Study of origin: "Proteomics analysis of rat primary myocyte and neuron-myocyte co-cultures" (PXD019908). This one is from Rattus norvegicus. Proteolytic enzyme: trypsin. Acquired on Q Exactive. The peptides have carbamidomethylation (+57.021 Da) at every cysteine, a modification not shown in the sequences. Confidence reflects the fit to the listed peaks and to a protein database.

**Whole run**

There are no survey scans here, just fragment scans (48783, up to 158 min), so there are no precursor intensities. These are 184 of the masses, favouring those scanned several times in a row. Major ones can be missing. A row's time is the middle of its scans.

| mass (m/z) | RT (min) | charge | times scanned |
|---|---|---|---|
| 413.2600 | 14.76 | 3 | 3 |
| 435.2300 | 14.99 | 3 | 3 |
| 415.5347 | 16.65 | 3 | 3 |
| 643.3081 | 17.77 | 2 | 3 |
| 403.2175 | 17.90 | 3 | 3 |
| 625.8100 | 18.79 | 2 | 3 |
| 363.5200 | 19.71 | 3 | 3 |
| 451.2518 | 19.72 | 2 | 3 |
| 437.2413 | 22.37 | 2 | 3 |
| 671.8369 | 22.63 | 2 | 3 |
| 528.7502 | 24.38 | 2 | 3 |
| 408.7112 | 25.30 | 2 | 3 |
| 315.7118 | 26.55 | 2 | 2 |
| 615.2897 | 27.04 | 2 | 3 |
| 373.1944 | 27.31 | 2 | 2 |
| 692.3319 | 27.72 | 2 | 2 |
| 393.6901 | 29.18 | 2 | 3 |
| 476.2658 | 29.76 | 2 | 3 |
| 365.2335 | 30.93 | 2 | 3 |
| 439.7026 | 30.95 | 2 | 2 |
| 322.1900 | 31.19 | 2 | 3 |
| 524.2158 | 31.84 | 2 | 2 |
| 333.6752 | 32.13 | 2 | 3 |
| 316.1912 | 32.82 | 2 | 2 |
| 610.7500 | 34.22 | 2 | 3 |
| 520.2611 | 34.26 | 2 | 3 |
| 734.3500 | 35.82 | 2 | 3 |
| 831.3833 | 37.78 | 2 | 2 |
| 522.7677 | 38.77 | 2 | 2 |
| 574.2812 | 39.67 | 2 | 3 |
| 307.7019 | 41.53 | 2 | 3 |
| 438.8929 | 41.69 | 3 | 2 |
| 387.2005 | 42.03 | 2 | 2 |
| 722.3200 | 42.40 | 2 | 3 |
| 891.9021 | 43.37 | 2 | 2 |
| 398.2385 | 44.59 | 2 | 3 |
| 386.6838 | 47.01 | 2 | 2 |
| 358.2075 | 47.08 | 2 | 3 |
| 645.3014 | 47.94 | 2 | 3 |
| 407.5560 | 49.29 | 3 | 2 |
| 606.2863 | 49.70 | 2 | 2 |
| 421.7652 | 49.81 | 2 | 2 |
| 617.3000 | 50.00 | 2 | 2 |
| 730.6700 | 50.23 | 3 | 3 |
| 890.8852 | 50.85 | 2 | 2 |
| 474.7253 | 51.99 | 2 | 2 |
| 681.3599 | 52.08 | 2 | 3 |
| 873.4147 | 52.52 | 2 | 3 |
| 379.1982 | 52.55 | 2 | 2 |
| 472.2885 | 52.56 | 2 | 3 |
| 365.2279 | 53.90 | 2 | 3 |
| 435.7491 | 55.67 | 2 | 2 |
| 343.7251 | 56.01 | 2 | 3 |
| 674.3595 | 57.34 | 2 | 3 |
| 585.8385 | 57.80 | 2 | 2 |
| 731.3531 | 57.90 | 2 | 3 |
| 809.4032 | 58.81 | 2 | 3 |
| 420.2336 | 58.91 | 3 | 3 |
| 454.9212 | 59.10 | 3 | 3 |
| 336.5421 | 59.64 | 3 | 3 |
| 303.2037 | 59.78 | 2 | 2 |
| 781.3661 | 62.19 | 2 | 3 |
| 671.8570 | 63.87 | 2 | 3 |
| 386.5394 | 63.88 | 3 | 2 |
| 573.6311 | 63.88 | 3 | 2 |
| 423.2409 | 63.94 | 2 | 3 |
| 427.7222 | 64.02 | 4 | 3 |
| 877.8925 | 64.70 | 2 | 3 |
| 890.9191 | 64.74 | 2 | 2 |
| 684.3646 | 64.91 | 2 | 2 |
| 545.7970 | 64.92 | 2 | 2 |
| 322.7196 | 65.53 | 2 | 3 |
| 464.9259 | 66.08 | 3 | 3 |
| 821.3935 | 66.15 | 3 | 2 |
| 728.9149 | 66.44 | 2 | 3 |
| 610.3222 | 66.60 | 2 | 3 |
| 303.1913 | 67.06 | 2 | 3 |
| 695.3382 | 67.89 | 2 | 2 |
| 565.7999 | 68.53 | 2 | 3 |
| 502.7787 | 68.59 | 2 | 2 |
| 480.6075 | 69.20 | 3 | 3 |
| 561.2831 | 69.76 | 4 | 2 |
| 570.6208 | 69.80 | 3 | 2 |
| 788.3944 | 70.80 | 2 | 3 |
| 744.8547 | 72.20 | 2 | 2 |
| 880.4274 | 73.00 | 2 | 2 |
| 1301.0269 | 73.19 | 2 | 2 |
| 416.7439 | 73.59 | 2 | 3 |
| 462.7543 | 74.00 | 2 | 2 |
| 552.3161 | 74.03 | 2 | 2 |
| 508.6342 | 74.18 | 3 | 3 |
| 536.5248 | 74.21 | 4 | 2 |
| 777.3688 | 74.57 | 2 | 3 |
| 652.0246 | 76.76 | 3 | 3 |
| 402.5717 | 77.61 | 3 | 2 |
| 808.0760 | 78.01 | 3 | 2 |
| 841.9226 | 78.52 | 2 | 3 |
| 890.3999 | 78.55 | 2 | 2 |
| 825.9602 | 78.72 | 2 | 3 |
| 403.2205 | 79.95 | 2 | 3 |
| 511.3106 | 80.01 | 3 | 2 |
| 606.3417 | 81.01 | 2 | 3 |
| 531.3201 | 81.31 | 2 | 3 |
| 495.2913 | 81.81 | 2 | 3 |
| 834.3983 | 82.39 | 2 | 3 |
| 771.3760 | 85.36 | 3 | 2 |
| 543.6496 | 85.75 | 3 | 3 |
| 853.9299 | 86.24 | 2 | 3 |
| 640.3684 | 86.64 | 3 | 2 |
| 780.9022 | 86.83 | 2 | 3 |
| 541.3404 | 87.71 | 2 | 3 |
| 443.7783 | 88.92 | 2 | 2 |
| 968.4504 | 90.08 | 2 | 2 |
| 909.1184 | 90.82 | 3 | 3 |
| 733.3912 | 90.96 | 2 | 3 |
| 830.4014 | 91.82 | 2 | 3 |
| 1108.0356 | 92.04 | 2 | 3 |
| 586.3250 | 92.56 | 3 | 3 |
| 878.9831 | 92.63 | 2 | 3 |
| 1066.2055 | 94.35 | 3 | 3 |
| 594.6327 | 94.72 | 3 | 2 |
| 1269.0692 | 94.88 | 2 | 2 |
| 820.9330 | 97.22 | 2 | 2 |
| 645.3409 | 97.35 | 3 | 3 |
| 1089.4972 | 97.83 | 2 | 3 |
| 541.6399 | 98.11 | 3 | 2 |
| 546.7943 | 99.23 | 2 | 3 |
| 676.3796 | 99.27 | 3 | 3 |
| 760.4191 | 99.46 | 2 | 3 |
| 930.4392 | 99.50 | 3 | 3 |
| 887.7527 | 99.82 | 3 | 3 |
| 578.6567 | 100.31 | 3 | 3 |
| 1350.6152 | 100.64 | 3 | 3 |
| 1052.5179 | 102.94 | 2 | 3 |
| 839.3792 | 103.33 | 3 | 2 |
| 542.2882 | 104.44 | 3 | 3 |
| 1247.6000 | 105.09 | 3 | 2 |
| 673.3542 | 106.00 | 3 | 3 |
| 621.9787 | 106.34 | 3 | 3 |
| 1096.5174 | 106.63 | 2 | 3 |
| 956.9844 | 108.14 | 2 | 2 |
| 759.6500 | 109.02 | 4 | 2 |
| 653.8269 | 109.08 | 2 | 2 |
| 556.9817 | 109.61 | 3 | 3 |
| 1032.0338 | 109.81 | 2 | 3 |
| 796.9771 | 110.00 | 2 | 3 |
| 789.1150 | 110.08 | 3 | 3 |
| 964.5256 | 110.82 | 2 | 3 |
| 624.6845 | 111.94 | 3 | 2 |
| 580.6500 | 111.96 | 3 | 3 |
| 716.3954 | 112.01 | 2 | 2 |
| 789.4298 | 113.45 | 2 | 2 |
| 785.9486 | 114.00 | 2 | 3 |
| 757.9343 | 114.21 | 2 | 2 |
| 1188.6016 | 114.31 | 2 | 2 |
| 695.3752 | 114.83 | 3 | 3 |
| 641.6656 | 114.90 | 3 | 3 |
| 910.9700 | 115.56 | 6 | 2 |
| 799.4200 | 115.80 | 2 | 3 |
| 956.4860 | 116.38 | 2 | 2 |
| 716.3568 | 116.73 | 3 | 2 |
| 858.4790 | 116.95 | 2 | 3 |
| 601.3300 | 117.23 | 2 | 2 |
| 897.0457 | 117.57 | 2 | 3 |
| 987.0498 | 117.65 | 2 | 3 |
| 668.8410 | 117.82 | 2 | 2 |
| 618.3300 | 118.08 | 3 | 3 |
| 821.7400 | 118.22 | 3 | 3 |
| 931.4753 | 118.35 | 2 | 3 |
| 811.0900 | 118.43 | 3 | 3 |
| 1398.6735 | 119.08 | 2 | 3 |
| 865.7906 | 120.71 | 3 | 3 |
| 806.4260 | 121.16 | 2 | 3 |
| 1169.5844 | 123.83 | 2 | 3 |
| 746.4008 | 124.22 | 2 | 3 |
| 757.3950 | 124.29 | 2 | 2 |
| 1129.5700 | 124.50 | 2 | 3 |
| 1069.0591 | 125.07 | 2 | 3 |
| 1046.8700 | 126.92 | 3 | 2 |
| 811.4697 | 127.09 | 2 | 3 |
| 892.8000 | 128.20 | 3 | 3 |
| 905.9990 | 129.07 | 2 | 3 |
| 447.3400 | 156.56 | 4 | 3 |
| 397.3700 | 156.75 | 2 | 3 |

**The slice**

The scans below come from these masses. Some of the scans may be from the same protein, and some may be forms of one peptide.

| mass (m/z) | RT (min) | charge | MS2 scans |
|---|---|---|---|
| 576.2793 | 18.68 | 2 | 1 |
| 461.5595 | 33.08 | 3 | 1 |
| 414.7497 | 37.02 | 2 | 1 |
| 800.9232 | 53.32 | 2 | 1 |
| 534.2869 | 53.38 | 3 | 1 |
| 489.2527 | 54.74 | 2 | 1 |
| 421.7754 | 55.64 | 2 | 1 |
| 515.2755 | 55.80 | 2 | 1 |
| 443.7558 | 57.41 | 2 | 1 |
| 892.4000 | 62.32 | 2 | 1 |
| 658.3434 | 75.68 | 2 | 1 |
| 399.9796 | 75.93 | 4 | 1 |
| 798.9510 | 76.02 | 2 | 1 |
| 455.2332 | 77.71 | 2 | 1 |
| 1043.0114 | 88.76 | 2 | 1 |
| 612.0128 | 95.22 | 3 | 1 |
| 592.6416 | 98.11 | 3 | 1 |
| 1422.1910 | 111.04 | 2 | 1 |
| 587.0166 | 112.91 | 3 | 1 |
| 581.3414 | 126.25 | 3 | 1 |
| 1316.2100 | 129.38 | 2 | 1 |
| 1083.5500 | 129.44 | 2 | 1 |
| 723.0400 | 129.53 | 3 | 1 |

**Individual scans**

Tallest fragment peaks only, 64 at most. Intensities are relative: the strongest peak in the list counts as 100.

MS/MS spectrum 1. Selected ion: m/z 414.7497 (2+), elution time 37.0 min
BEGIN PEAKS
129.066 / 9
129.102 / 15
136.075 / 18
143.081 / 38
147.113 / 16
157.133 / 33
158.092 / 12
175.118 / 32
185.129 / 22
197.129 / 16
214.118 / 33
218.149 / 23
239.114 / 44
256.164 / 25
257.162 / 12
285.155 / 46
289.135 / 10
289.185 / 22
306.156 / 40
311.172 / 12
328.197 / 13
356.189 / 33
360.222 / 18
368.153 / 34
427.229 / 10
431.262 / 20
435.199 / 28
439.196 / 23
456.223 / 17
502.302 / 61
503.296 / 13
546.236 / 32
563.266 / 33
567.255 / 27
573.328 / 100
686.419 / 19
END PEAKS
Peak labels:
147.113 → y1+
218.149 → y2+
289.185 → y3+
360.222 → y4+
431.262 → y5+
502.302 → y6+
573.328 → y7+
686.419 → y8+
143.081 → b2+
256.164 → b3+
129.102 → y1-H2O+
214.118 → internal AAA
285.155 → internal AAAA
Best match: AAIAAAAAAK - very high, 99%

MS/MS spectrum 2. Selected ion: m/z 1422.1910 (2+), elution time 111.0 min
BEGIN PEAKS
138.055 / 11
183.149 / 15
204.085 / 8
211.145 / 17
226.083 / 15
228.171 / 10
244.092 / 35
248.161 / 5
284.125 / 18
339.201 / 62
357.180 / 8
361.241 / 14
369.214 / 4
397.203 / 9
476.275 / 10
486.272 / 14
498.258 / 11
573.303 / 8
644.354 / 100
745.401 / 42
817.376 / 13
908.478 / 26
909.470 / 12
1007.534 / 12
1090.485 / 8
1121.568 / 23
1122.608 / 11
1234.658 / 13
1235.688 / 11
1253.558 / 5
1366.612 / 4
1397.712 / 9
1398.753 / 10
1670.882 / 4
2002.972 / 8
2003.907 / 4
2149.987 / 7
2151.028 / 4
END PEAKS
Peak labels:
248.161 → y2+
361.241 → y3+
476.275 → y4+
644.354 → y6+
745.401 → y7+
908.478 → y8+
1007.534 → y9+
1121.568 → y10+
1234.658 → y11+
1397.712 → y12+
244.092 → b2+
357.180 → b3+
226.083 → b2-H2O+
339.201 → internal PLQ
397.203 → internal PADL
573.303 → internal PLQFS
Best match: ENIPLQFSEDCLYLNVYTPADLTK - very high, 99%

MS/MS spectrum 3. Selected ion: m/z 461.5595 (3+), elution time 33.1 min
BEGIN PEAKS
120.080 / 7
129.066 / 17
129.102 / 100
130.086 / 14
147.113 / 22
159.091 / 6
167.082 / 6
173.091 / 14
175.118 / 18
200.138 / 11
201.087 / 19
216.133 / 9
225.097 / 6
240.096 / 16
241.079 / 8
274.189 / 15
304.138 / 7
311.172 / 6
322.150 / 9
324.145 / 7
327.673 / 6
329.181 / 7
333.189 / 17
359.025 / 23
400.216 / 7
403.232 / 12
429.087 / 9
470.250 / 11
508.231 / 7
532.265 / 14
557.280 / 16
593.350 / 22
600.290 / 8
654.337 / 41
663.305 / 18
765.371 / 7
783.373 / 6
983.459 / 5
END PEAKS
Peak labels:
147.113 → y1+
333.189 → y2+
470.250 → y3+
557.280 → y4+
654.337 → y5+
327.673 → y5++
783.373 → y6+
983.459 → y8+
200.138 → b2+
329.181 → b3+
400.216 → b4+
600.290 → b6+
129.102 → y1-H2O+
130.086 → y1-NH3+
765.371 → y6-H2O+
311.172 → b3-H2O+
304.138 → internal PSH-H2O
322.150 → internal PSH
508.231 → internal PSHW
159.091 → imm(W)
Best match: AKEAAEEPSHWK - very high, 99%

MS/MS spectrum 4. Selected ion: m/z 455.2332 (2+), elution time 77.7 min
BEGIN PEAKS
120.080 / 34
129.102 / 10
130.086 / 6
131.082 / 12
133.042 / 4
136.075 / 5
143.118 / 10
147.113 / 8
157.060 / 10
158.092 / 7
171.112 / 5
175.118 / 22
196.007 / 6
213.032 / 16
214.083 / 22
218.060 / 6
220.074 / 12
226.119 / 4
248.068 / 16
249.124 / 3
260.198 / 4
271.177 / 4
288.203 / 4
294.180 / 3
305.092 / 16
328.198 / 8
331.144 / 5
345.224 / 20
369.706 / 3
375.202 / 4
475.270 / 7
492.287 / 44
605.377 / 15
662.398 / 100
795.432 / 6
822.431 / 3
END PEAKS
Peak labels:
175.118 → y1+
288.203 → y2+
345.224 → y3+
492.287 → y4+
605.377 → y5+
662.398 → y6+
822.431 → y7+
248.068 → b2+
305.092 → b3+
158.092 → y1-NH3+
271.177 → y2-NH3+
328.198 → y3-NH3+
475.270 → y4-NH3+
220.074 → a2+
143.118 → internal GL-CO
171.112 → internal GL
218.060 → internal CG
331.144 → internal CGL
375.202 → internal GLFG
120.080 → imm(F)
133.042 → imm(C(cam))
Best match: SCGLFGLR - very high, 99%

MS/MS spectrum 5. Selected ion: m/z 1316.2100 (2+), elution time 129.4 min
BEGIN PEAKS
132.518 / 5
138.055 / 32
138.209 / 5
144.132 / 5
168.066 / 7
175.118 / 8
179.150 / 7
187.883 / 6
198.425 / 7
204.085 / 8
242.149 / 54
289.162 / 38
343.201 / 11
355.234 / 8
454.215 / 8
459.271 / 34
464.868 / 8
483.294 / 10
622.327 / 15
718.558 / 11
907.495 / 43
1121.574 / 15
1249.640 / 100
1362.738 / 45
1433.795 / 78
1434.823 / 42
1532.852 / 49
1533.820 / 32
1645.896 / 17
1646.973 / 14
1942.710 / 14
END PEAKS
Peak labels:
175.118 → y1+
289.162 → y3+
459.271 → y5+
622.327 → y6+
907.495 → y9+
1121.574 → y11+
1249.640 → y13+
1362.738 → y14+
1433.795 → y15+
1532.852 → y16+
1645.896 → y17+
242.149 → b2+
355.234 → b3+
483.294 → b4+
Best match: LQLQTDSEALVALGAVDTALYAVGGR - high, 90%

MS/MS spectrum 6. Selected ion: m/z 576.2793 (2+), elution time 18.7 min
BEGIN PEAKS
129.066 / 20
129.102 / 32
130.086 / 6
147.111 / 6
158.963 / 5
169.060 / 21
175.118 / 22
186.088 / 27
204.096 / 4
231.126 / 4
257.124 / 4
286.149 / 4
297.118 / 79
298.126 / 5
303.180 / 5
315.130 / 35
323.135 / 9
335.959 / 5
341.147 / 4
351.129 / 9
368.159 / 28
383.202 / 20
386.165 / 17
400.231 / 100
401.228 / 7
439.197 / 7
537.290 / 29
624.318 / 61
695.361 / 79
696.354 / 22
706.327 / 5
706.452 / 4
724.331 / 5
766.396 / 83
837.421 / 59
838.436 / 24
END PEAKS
Peak labels:
175.118 → y1+
303.180 → y2+
400.231 → y3+
537.290 → y4+
624.318 → y5+
695.361 → y6+
766.396 → y7+
837.421 → y8+
315.130 → b3+
386.165 → b4+
286.149 → y2-NH3+
383.202 → y3-NH3+
169.060 → b2-H2O+
297.118 → b3-H2O+
368.159 → b4-H2O+
439.197 → b5-H2O+
186.088 → internal GQ
257.124 → internal GQA
Best match: EGQAAASHPQR - very high, 99%

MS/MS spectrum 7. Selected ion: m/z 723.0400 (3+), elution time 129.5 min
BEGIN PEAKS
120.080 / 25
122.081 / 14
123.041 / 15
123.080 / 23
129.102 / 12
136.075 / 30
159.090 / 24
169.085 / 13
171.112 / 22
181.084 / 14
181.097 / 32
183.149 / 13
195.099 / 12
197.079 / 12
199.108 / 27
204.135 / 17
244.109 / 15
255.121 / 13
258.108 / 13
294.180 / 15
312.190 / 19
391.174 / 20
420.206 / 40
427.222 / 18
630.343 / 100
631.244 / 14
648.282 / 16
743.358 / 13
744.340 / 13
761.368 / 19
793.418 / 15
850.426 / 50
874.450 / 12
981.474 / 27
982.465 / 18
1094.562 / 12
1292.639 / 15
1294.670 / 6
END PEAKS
Peak labels:
204.135 → y2+
420.206 → y4+
630.343 → y6+
793.418 → y7+
850.426 → y8+
981.474 → y9+
1094.562 → y10+
1292.639 → y12+
258.108 → b2+
648.282 → b5+
761.368 → b6+
874.450 → b7+
129.102 → y1-H2O+
631.244 → b5-NH3+
743.358 → b6-H2O+
744.340 → b6-NH3+
171.112 → internal PT-CO
181.097 → internal PT-H2O
199.108 → internal PT
244.109 → internal GW
294.180 → internal IPT-H2O
312.190 → internal IPT
427.222 → internal PLSE
120.080 → imm(F)
136.075 → imm(Y)
159.090 → imm(W)
Best match: QEFGWIIPTLMGYPLSEGK as its M+1 isotope - very high, 99%

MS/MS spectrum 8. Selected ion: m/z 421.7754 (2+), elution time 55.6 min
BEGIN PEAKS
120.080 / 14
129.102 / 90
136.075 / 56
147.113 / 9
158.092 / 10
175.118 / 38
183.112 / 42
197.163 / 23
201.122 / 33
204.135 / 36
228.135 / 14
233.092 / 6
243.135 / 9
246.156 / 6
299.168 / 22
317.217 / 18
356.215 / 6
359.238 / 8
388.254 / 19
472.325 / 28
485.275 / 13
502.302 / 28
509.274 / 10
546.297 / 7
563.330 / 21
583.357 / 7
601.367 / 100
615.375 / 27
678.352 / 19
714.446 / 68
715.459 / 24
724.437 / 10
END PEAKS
Peak labels:
175.118 → y1+
246.156 → y2+
359.238 → y3+
472.325 → y4+
601.367 → y5+
714.446 → y6+
158.092 → y1-NH3+
583.357 → y5-H2O+
356.215 → internal IEL
Best match: KIELLAR - high, 95%

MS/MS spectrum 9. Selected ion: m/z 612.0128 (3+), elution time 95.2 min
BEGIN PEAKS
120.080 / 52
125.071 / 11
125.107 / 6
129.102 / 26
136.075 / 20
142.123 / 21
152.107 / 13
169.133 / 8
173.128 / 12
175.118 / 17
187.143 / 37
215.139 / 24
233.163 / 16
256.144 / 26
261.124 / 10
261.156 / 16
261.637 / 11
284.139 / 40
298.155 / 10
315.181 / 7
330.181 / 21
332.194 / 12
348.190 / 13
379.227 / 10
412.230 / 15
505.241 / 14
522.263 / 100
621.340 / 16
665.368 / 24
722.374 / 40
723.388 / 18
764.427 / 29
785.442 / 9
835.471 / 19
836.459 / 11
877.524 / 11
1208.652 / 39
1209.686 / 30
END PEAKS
Peak labels:
175.118 → y1+
522.263 → y4+
261.637 → y4++
621.340 → y5+
722.374 → y6+
835.471 → y7+
1208.652 → y10+
215.139 → b2+
505.241 → y4-NH3+
187.143 → a2+
256.144 → internal PW-CO
261.124 → internal PY
284.139 → internal PW
315.181 → internal WK
412.230 → internal PWK
136.075 → imm(Y)
Best match: LTPWKPYILTVPSYR - very high, 99%

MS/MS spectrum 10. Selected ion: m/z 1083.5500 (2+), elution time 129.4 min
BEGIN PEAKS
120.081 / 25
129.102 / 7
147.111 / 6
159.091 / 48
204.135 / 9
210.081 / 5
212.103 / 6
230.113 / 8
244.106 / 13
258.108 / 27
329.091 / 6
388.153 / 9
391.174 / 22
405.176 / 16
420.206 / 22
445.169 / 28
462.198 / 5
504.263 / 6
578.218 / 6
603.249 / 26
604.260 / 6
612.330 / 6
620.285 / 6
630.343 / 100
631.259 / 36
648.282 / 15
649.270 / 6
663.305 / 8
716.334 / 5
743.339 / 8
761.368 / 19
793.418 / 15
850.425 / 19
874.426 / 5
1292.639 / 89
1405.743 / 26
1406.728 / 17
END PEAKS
Peak labels:
147.111 → y1+
204.135 → y2+
420.206 → y4+
630.343 → y6+
793.418 → y7+
850.425 → y8+
1292.639 → y12+
1405.743 → y13+
258.108 → b2+
405.176 → b3+
462.198 → b4+
648.282 → b5+
761.368 → b6+
129.102 → y1-H2O+
612.330 → y6-H2O+
388.153 → b3-NH3+
445.169 → b4-NH3+
631.259 → b5-NH3+
743.339 → b6-H2O+
230.113 → a2+
620.285 → a5+
244.106 → internal GW
391.174 → internal FGW
504.263 → internal FGWI
120.081 → imm(F)
159.091 → imm(W)
Best match: QEFGWIIPTLMGYPLSEGK - very high, 99%

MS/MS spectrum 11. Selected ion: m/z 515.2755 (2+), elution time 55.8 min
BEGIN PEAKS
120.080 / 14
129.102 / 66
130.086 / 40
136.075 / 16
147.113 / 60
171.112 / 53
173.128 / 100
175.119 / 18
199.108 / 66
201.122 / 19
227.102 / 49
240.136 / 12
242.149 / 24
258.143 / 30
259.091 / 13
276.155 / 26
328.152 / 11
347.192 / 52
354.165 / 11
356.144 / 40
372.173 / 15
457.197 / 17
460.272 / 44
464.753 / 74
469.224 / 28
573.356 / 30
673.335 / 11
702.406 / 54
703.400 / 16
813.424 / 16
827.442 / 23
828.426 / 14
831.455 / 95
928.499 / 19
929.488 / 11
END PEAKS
Peak labels:
147.113 → y1+
276.155 → y2+
347.192 → y3+
460.272 → y4+
573.356 → y5+
702.406 → y6+
831.455 → y7+
928.499 → y8+
464.753 → y8++
199.108 → b2+
328.152 → b3+
457.197 → b4+
129.102 → y1-H2O+
130.086 → y1-NH3+
258.143 → y2-H2O+
813.424 → y7-H2O+
171.112 → a2+
227.102 → internal PE
259.091 → internal EE
356.144 → internal PEE
Best match: TPEEILAEK - very high, 99%

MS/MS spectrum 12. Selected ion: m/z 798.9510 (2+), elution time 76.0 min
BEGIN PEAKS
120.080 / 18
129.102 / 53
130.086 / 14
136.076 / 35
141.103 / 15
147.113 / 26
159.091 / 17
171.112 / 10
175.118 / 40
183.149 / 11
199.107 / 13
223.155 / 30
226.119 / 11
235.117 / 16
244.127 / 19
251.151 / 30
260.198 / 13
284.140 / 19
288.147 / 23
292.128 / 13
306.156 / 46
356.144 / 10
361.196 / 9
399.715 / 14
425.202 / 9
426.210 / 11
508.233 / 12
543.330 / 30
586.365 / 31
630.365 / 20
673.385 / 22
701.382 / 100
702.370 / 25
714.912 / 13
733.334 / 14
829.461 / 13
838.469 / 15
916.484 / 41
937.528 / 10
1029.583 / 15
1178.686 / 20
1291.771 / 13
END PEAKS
Peak labels:
147.113 → y1+
260.198 → y2+
543.330 → y4+
630.365 → y5+
838.469 → y7+
937.528 → y8+
1178.686 → y10+
1291.771 → y11+
714.912 → y12++
306.156 → b3+
129.102 → y1-H2O+
130.086 → y1-NH3+
288.147 → b3-H2O+
141.103 → a2+
508.233 → internal HSPW
159.091 → imm(W)
Best match: APHIQLVAHSPWLK - very high, 99%

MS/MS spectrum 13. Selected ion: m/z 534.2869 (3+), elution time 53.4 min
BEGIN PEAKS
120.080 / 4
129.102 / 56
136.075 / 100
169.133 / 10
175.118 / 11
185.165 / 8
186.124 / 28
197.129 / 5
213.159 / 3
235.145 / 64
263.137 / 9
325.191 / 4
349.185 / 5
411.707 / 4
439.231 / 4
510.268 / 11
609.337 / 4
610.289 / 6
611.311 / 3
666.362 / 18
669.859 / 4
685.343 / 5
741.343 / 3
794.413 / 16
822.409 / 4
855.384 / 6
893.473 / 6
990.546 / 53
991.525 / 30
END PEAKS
Peak labels:
175.118 → y1+
439.231 → y3+
510.268 → y4+
609.337 → y5+
666.362 → y6+
794.413 → y7+
893.473 → y8+
990.546 → y9+
669.859 → y12++
263.137 → b2+
611.311 → b5+
235.145 → a2+
169.133 → internal PV-CO
186.124 → internal GK
197.129 → internal PV
349.185 → internal YGK
136.075 → imm(Y)
Best match: YVYGKPVQGVAYTR - very high, 99%

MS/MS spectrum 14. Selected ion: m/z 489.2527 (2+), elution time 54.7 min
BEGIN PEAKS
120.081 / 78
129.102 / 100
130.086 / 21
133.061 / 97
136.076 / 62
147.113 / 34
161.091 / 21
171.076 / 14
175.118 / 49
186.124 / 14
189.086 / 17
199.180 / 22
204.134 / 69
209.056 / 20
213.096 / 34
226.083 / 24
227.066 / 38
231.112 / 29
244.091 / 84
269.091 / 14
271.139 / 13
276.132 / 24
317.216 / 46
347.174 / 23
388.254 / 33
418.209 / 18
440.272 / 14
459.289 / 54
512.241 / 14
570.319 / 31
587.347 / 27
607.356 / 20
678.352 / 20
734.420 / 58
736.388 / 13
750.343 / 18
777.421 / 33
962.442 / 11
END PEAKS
Peak labels:
147.113 → y1+
204.134 → y2+
317.216 → y3+
388.254 → y4+
459.289 → y5+
587.347 → y6+
734.420 → y7+
244.091 → b2+
129.102 → y1-H2O+
130.086 → y1-NH3+
186.124 → y2-H2O+
570.319 → y6-NH3+
226.083 → b2-H2O+
227.066 → b2-NH3+
271.139 → internal QAA
276.132 → internal QF
418.209 → internal FQAA
120.081 → imm(F)
Best match: DQFQAALGK - very high, 99%

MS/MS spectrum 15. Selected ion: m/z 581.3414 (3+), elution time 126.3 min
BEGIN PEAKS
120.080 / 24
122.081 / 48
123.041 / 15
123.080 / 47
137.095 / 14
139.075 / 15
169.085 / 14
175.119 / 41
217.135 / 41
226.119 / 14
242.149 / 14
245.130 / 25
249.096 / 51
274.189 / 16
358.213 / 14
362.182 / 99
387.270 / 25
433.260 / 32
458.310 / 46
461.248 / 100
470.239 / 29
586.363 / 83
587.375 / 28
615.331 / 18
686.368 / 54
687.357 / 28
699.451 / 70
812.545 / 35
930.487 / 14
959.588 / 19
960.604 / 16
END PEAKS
Peak labels:
175.119 → y1+
274.189 → y2+
387.270 → y3+
458.310 → y4+
586.363 → y5+
699.451 → y6+
812.545 → y7+
959.588 → y8+
249.096 → b2+
362.182 → b3+
461.248 → b4+
615.331 → b6+
686.368 → b7+
930.487 → b9+
217.135 → internal PF-CO
226.119 → internal PGA
242.149 → internal LQ
245.130 → internal PF
358.213 → internal PFL
470.239 → internal PGAPF
120.080 → imm(F)
Best match: (pyro)-QHLVPGAPFLLQALVR - very high, 99%

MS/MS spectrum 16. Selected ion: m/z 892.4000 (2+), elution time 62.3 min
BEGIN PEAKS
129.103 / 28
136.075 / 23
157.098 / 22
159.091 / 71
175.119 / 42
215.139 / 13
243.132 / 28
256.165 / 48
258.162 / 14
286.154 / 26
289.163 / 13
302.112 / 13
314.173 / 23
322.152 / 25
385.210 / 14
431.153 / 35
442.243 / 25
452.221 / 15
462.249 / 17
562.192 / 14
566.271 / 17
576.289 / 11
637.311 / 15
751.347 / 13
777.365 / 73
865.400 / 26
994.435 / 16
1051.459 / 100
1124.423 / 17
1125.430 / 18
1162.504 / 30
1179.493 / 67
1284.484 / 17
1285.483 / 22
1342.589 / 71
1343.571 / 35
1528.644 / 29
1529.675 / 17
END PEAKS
Peak labels:
175.119 → y1+
289.163 → y2+
452.221 → y3+
566.271 → y4+
637.311 → y5+
751.347 → y6+
865.400 → y7+
994.435 → y8+
1051.459 → y9+
1179.493 → y10+
1342.589 → y11+
1528.644 → y12+
157.098 → b2+
256.165 → b3+
442.243 → b4+
1162.504 → y10-NH3+
129.103 → a2+
258.162 → internal VW-CO
286.154 → internal VW
136.075 → imm(Y)
159.091 → imm(W)
Best match: GVVWYQGENNANYNR - very high, 99%

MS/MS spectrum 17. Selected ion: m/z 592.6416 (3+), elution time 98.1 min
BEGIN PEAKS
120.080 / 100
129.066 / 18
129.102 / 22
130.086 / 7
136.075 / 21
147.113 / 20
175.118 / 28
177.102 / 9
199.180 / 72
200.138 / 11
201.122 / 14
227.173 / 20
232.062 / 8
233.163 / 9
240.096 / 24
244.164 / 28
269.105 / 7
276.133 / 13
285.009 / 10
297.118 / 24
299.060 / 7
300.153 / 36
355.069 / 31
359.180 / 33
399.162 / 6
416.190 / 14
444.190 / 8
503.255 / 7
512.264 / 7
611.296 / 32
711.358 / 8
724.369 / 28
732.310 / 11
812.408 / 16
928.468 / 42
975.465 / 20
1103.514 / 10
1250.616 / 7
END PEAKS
Peak labels:
147.113 → y1+
244.164 → y2+
512.264 → y4+
711.358 → y6+
812.408 → y7+
975.465 → y8+
1103.514 → y9+
1250.616 → y10+
227.173 → b2+
129.102 → y1-H2O+
130.086 → y1-NH3+
199.180 → a2+
269.105 → internal HM
276.133 → internal FQ
300.153 → internal IAD
120.080 → imm(F)
136.075 → imm(Y)
Best match: IIADIFQYTAQHMPK - very high, 99%

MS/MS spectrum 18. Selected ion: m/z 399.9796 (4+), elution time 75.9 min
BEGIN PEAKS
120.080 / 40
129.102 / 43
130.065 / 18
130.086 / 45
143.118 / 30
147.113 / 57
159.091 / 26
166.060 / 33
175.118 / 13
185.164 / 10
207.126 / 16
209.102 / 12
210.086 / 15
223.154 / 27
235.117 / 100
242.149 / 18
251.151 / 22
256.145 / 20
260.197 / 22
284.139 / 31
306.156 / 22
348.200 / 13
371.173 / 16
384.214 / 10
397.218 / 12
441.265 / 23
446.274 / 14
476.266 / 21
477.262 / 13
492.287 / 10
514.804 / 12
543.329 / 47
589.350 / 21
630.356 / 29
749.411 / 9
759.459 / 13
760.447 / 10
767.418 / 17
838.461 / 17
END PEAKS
Same neutral mass as scan 12, in a different charge state and at about the same time. The peaks in common include that scan's b3+, y1+, y2+, y4+, y5+ and y7+.
Peak labels:
147.113 → y1+
260.197 → y2+
446.274 → y3+
543.329 → y4+
630.356 → y5+
767.418 → y6+
384.214 → y6++
838.461 → y7+
306.156 → b3+
759.459 → b7+
129.102 → y1-H2O+
130.086 → y1-NH3+
749.411 → y6-H2O+
348.200 → internal PHI
371.173 → internal SPW
589.350 → internal PHIQL
159.091 → imm(W)
Best match: APHIQLVAHSPWLK - very high, 99%

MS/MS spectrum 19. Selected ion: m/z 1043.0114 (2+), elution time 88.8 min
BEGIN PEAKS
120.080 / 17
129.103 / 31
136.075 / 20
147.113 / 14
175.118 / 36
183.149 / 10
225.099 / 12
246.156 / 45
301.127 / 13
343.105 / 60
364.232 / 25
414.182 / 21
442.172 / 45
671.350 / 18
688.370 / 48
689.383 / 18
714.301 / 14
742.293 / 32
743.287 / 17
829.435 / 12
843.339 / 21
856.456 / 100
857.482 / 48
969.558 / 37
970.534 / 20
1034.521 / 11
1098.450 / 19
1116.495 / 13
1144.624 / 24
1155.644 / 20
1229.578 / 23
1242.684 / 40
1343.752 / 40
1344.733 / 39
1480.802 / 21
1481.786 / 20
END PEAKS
Peak labels:
175.118 → y1+
246.156 → y2+
688.370 → y6+
856.456 → y8+
969.558 → y9+
1155.644 → y11+
1242.684 → y12+
1343.752 → y13+
1480.802 → y14+
343.105 → b3+
442.172 → b4+
742.293 → b6+
843.339 → b7+
1116.495 → b10+
1229.578 → b11+
671.350 → y6-NH3+
1098.450 → b10-H2O+
414.182 → a4+
714.301 → a6+
1034.521 → p-NH3++
301.127 → internal YH
120.080 → imm(F)
136.075 → imm(Y)
Best match: (pyro)-QCAVYHTSSVLPAPPFTAR - very high, 99%

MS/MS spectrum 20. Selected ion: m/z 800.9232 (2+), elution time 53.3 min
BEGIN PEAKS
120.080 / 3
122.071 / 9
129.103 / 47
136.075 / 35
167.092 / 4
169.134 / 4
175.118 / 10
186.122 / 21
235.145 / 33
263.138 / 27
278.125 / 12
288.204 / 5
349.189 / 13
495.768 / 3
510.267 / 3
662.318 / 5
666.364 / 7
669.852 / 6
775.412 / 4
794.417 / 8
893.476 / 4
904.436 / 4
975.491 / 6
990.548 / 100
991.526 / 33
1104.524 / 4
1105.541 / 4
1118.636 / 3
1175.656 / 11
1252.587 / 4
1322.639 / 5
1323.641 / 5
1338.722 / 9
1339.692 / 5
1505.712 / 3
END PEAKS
Same neutral mass as scan 13, at another charge and at about the same time. The peaks in common include that scan's b2+, y1+, y4+, y6+, y7+, y8+, y9+ and y12++.
Peak labels:
175.118 → y1+
510.267 → y4+
666.364 → y6+
794.417 → y7+
893.476 → y8+
990.548 → y9+
495.768 → y9++
1118.636 → y10+
1175.656 → y11+
1338.722 → y12+
669.852 → y12++
263.138 → b2+
975.491 → b9-NH3+
235.145 → a2+
186.122 → internal GK
349.189 → internal YGK
136.075 → imm(Y)
Best match: YVYGKPVQGVAYTR - very high, 99%

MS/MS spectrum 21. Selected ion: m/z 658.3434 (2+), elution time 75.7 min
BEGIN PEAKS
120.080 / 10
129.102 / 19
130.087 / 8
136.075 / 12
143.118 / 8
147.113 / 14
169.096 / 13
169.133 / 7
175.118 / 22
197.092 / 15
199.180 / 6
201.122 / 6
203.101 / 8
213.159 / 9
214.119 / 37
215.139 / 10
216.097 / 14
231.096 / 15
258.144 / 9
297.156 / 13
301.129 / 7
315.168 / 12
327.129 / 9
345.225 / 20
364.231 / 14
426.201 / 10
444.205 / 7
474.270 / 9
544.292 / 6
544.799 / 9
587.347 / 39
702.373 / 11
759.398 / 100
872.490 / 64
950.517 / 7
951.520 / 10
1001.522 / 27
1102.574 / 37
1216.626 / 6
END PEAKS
Peak labels:
175.118 → y1+
345.225 → y3+
474.270 → y4+
587.347 → y5+
702.373 → y6+
759.398 → y7+
872.490 → y8+
1001.522 → y9+
1102.574 → y10+
1216.626 → y11+
214.119 → b2+
315.168 → b3+
444.205 → b4+
197.092 → b2-NH3+
297.156 → b3-H2O+
426.201 → b4-H2O+
203.101 → internal TE-CO
216.097 → internal NT
231.096 → internal TE
Best match: VNTEIGDLEGLR - very high, 99%

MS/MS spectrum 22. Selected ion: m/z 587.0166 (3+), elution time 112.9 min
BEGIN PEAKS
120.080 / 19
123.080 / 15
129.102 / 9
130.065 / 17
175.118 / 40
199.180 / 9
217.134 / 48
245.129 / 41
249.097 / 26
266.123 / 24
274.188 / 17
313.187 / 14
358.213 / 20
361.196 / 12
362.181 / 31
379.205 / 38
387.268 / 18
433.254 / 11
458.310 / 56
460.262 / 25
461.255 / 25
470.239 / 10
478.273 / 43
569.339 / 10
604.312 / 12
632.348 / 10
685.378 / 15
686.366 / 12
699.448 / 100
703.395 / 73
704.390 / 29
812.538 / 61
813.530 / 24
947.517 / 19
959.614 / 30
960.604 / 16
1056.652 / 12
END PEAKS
Against scan 15, this peptide measures about 17.03 Da heavier. Recurring here: that scan's y1+, y2+, y3+, y4+, y6+ and y7+. Shifted by that mass: scan 15's b2+ to 266.123, b3+ to 379.205, b4+ to 478.273, b6+ to 632.348, b7+ to 703.395.
Peak labels:
175.118 → y1+
274.188 → y2+
387.268 → y3+
458.310 → y4+
699.448 → y6+
812.538 → y7+
959.614 → y8+
1056.652 → y9+
266.123 → b2+
379.205 → b3+
478.273 → b4+
632.348 → b6+
703.395 → b7+
947.517 → b9+
569.339 → y5-NH3+
249.097 → b2-NH3+
361.196 → b3-H2O+
362.181 → b3-NH3+
460.262 → b4-H2O+
461.255 → b4-NH3+
685.378 → b7-H2O+
686.366 → b7-NH3+
217.134 → internal PF-CO
245.129 → internal PF
313.187 → internal LQA
358.213 → internal PFL
470.239 → internal PGAPF
120.080 → imm(F)
Best match: QHLVPGAPFLLQALVR - very high, 99%

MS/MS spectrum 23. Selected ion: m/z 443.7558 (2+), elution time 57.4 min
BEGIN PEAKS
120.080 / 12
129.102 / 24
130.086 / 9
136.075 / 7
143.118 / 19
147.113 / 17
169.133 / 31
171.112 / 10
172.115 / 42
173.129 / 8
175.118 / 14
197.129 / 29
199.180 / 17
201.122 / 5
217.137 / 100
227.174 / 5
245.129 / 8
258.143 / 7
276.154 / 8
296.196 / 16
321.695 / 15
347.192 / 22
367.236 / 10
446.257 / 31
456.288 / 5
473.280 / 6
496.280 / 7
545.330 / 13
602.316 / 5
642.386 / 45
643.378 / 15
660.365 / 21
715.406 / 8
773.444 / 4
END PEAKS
Peak labels:
147.113 → y1+
276.154 → y2+
347.192 → y3+
446.257 → y4+
545.330 → y5+
642.386 → y6+
321.695 → y6++
245.129 → b2+
129.102 → y1-H2O+
130.086 → y1-NH3+
258.143 → y2-H2O+
217.137 → a2+
143.118 → internal VA-CO
169.133 → internal PV-CO
171.112 → internal VA
197.129 → internal PV
296.196 → internal PVV
367.236 → internal PVVA
496.280 → internal PVVAE
Best match: MIPVVAEK - very high, 99%

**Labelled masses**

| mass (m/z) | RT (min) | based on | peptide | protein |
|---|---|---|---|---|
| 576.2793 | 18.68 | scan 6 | EGQAAASHPQR | Ermp1 |
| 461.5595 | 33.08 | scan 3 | AKEAAEEPSHWK | Ces1d |
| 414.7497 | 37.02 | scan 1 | AAIAAAAAAK | Rpl14 |
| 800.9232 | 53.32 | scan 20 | YVYGKPVQGVAYTR | C4 |
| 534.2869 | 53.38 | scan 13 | YVYGKPVQGVAYTR | C4 |
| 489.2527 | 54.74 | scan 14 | DQFQAALGK | C4 |
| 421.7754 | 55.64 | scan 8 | KIELLAR | Siae |
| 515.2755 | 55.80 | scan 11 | TPEEILAEK | Ces1d |
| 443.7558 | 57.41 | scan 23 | MIPVVAEK | Ces1d |
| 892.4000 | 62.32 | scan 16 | GVVWYQGENNANYNR | Siae |
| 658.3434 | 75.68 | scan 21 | VNTEIGDLEGLR | C4 |
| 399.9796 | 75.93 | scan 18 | APHIQLVAHSPWLK | C4 |
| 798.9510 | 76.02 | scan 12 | APHIQLVAHSPWLK | C4 |
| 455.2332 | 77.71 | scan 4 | SCGLFGLR | C4 |
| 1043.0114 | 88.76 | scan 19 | (pyro)-QCAVYHTSSVLPAPPFTAR | Siae |
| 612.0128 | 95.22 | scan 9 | LTPWKPYILTVPSYR | C4 |
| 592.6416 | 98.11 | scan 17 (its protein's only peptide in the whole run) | IIADIFQYTAQHMPK | Mmut (rests on one peptide) |
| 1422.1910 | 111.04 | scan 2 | ENIPLQFSEDCLYLNVYTPADLTK | Ces1d |
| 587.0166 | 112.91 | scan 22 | QHLVPGAPFLLQALVR | C4 |
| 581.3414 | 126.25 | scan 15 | (pyro)-QHLVPGAPFLLQALVR | C4 |
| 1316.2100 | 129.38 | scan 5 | LQLQTDSEALVALGAVDTALYAVGGR | C4 |
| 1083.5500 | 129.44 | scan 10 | QEFGWIIPTLMGYPLSEGK | Ces1d |
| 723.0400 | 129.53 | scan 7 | QEFGWIIPTLMGYPLSEGK as its M+1 isotope | Ces1d |

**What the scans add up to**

- Scans 2, 3, 7, 10, 11 and 23: 5 peptides of Carboxylesterase 1D (Ces1d, P16303). These scans cover residues 106-129, 330-338, 352-370, 393-400 and 550-561 of its 565 residues.
- Scans 4, 5, 9, 12, 13, 14, 15, 18, 20, 21 and 22: 8 peptides of Complement C4 (C4, P08649). These scans cover residues 94-101, 103-116, 243-257, 268-281, 315-335, 374-389 and 587-612 of its 1737 residues.
- Scans 8, 16 and 19: 3 peptides of Sialate O-acetylesterase (Siae, P82450). These scans cover residues 299-313, 438-444 and 518-536 of its 542 residues.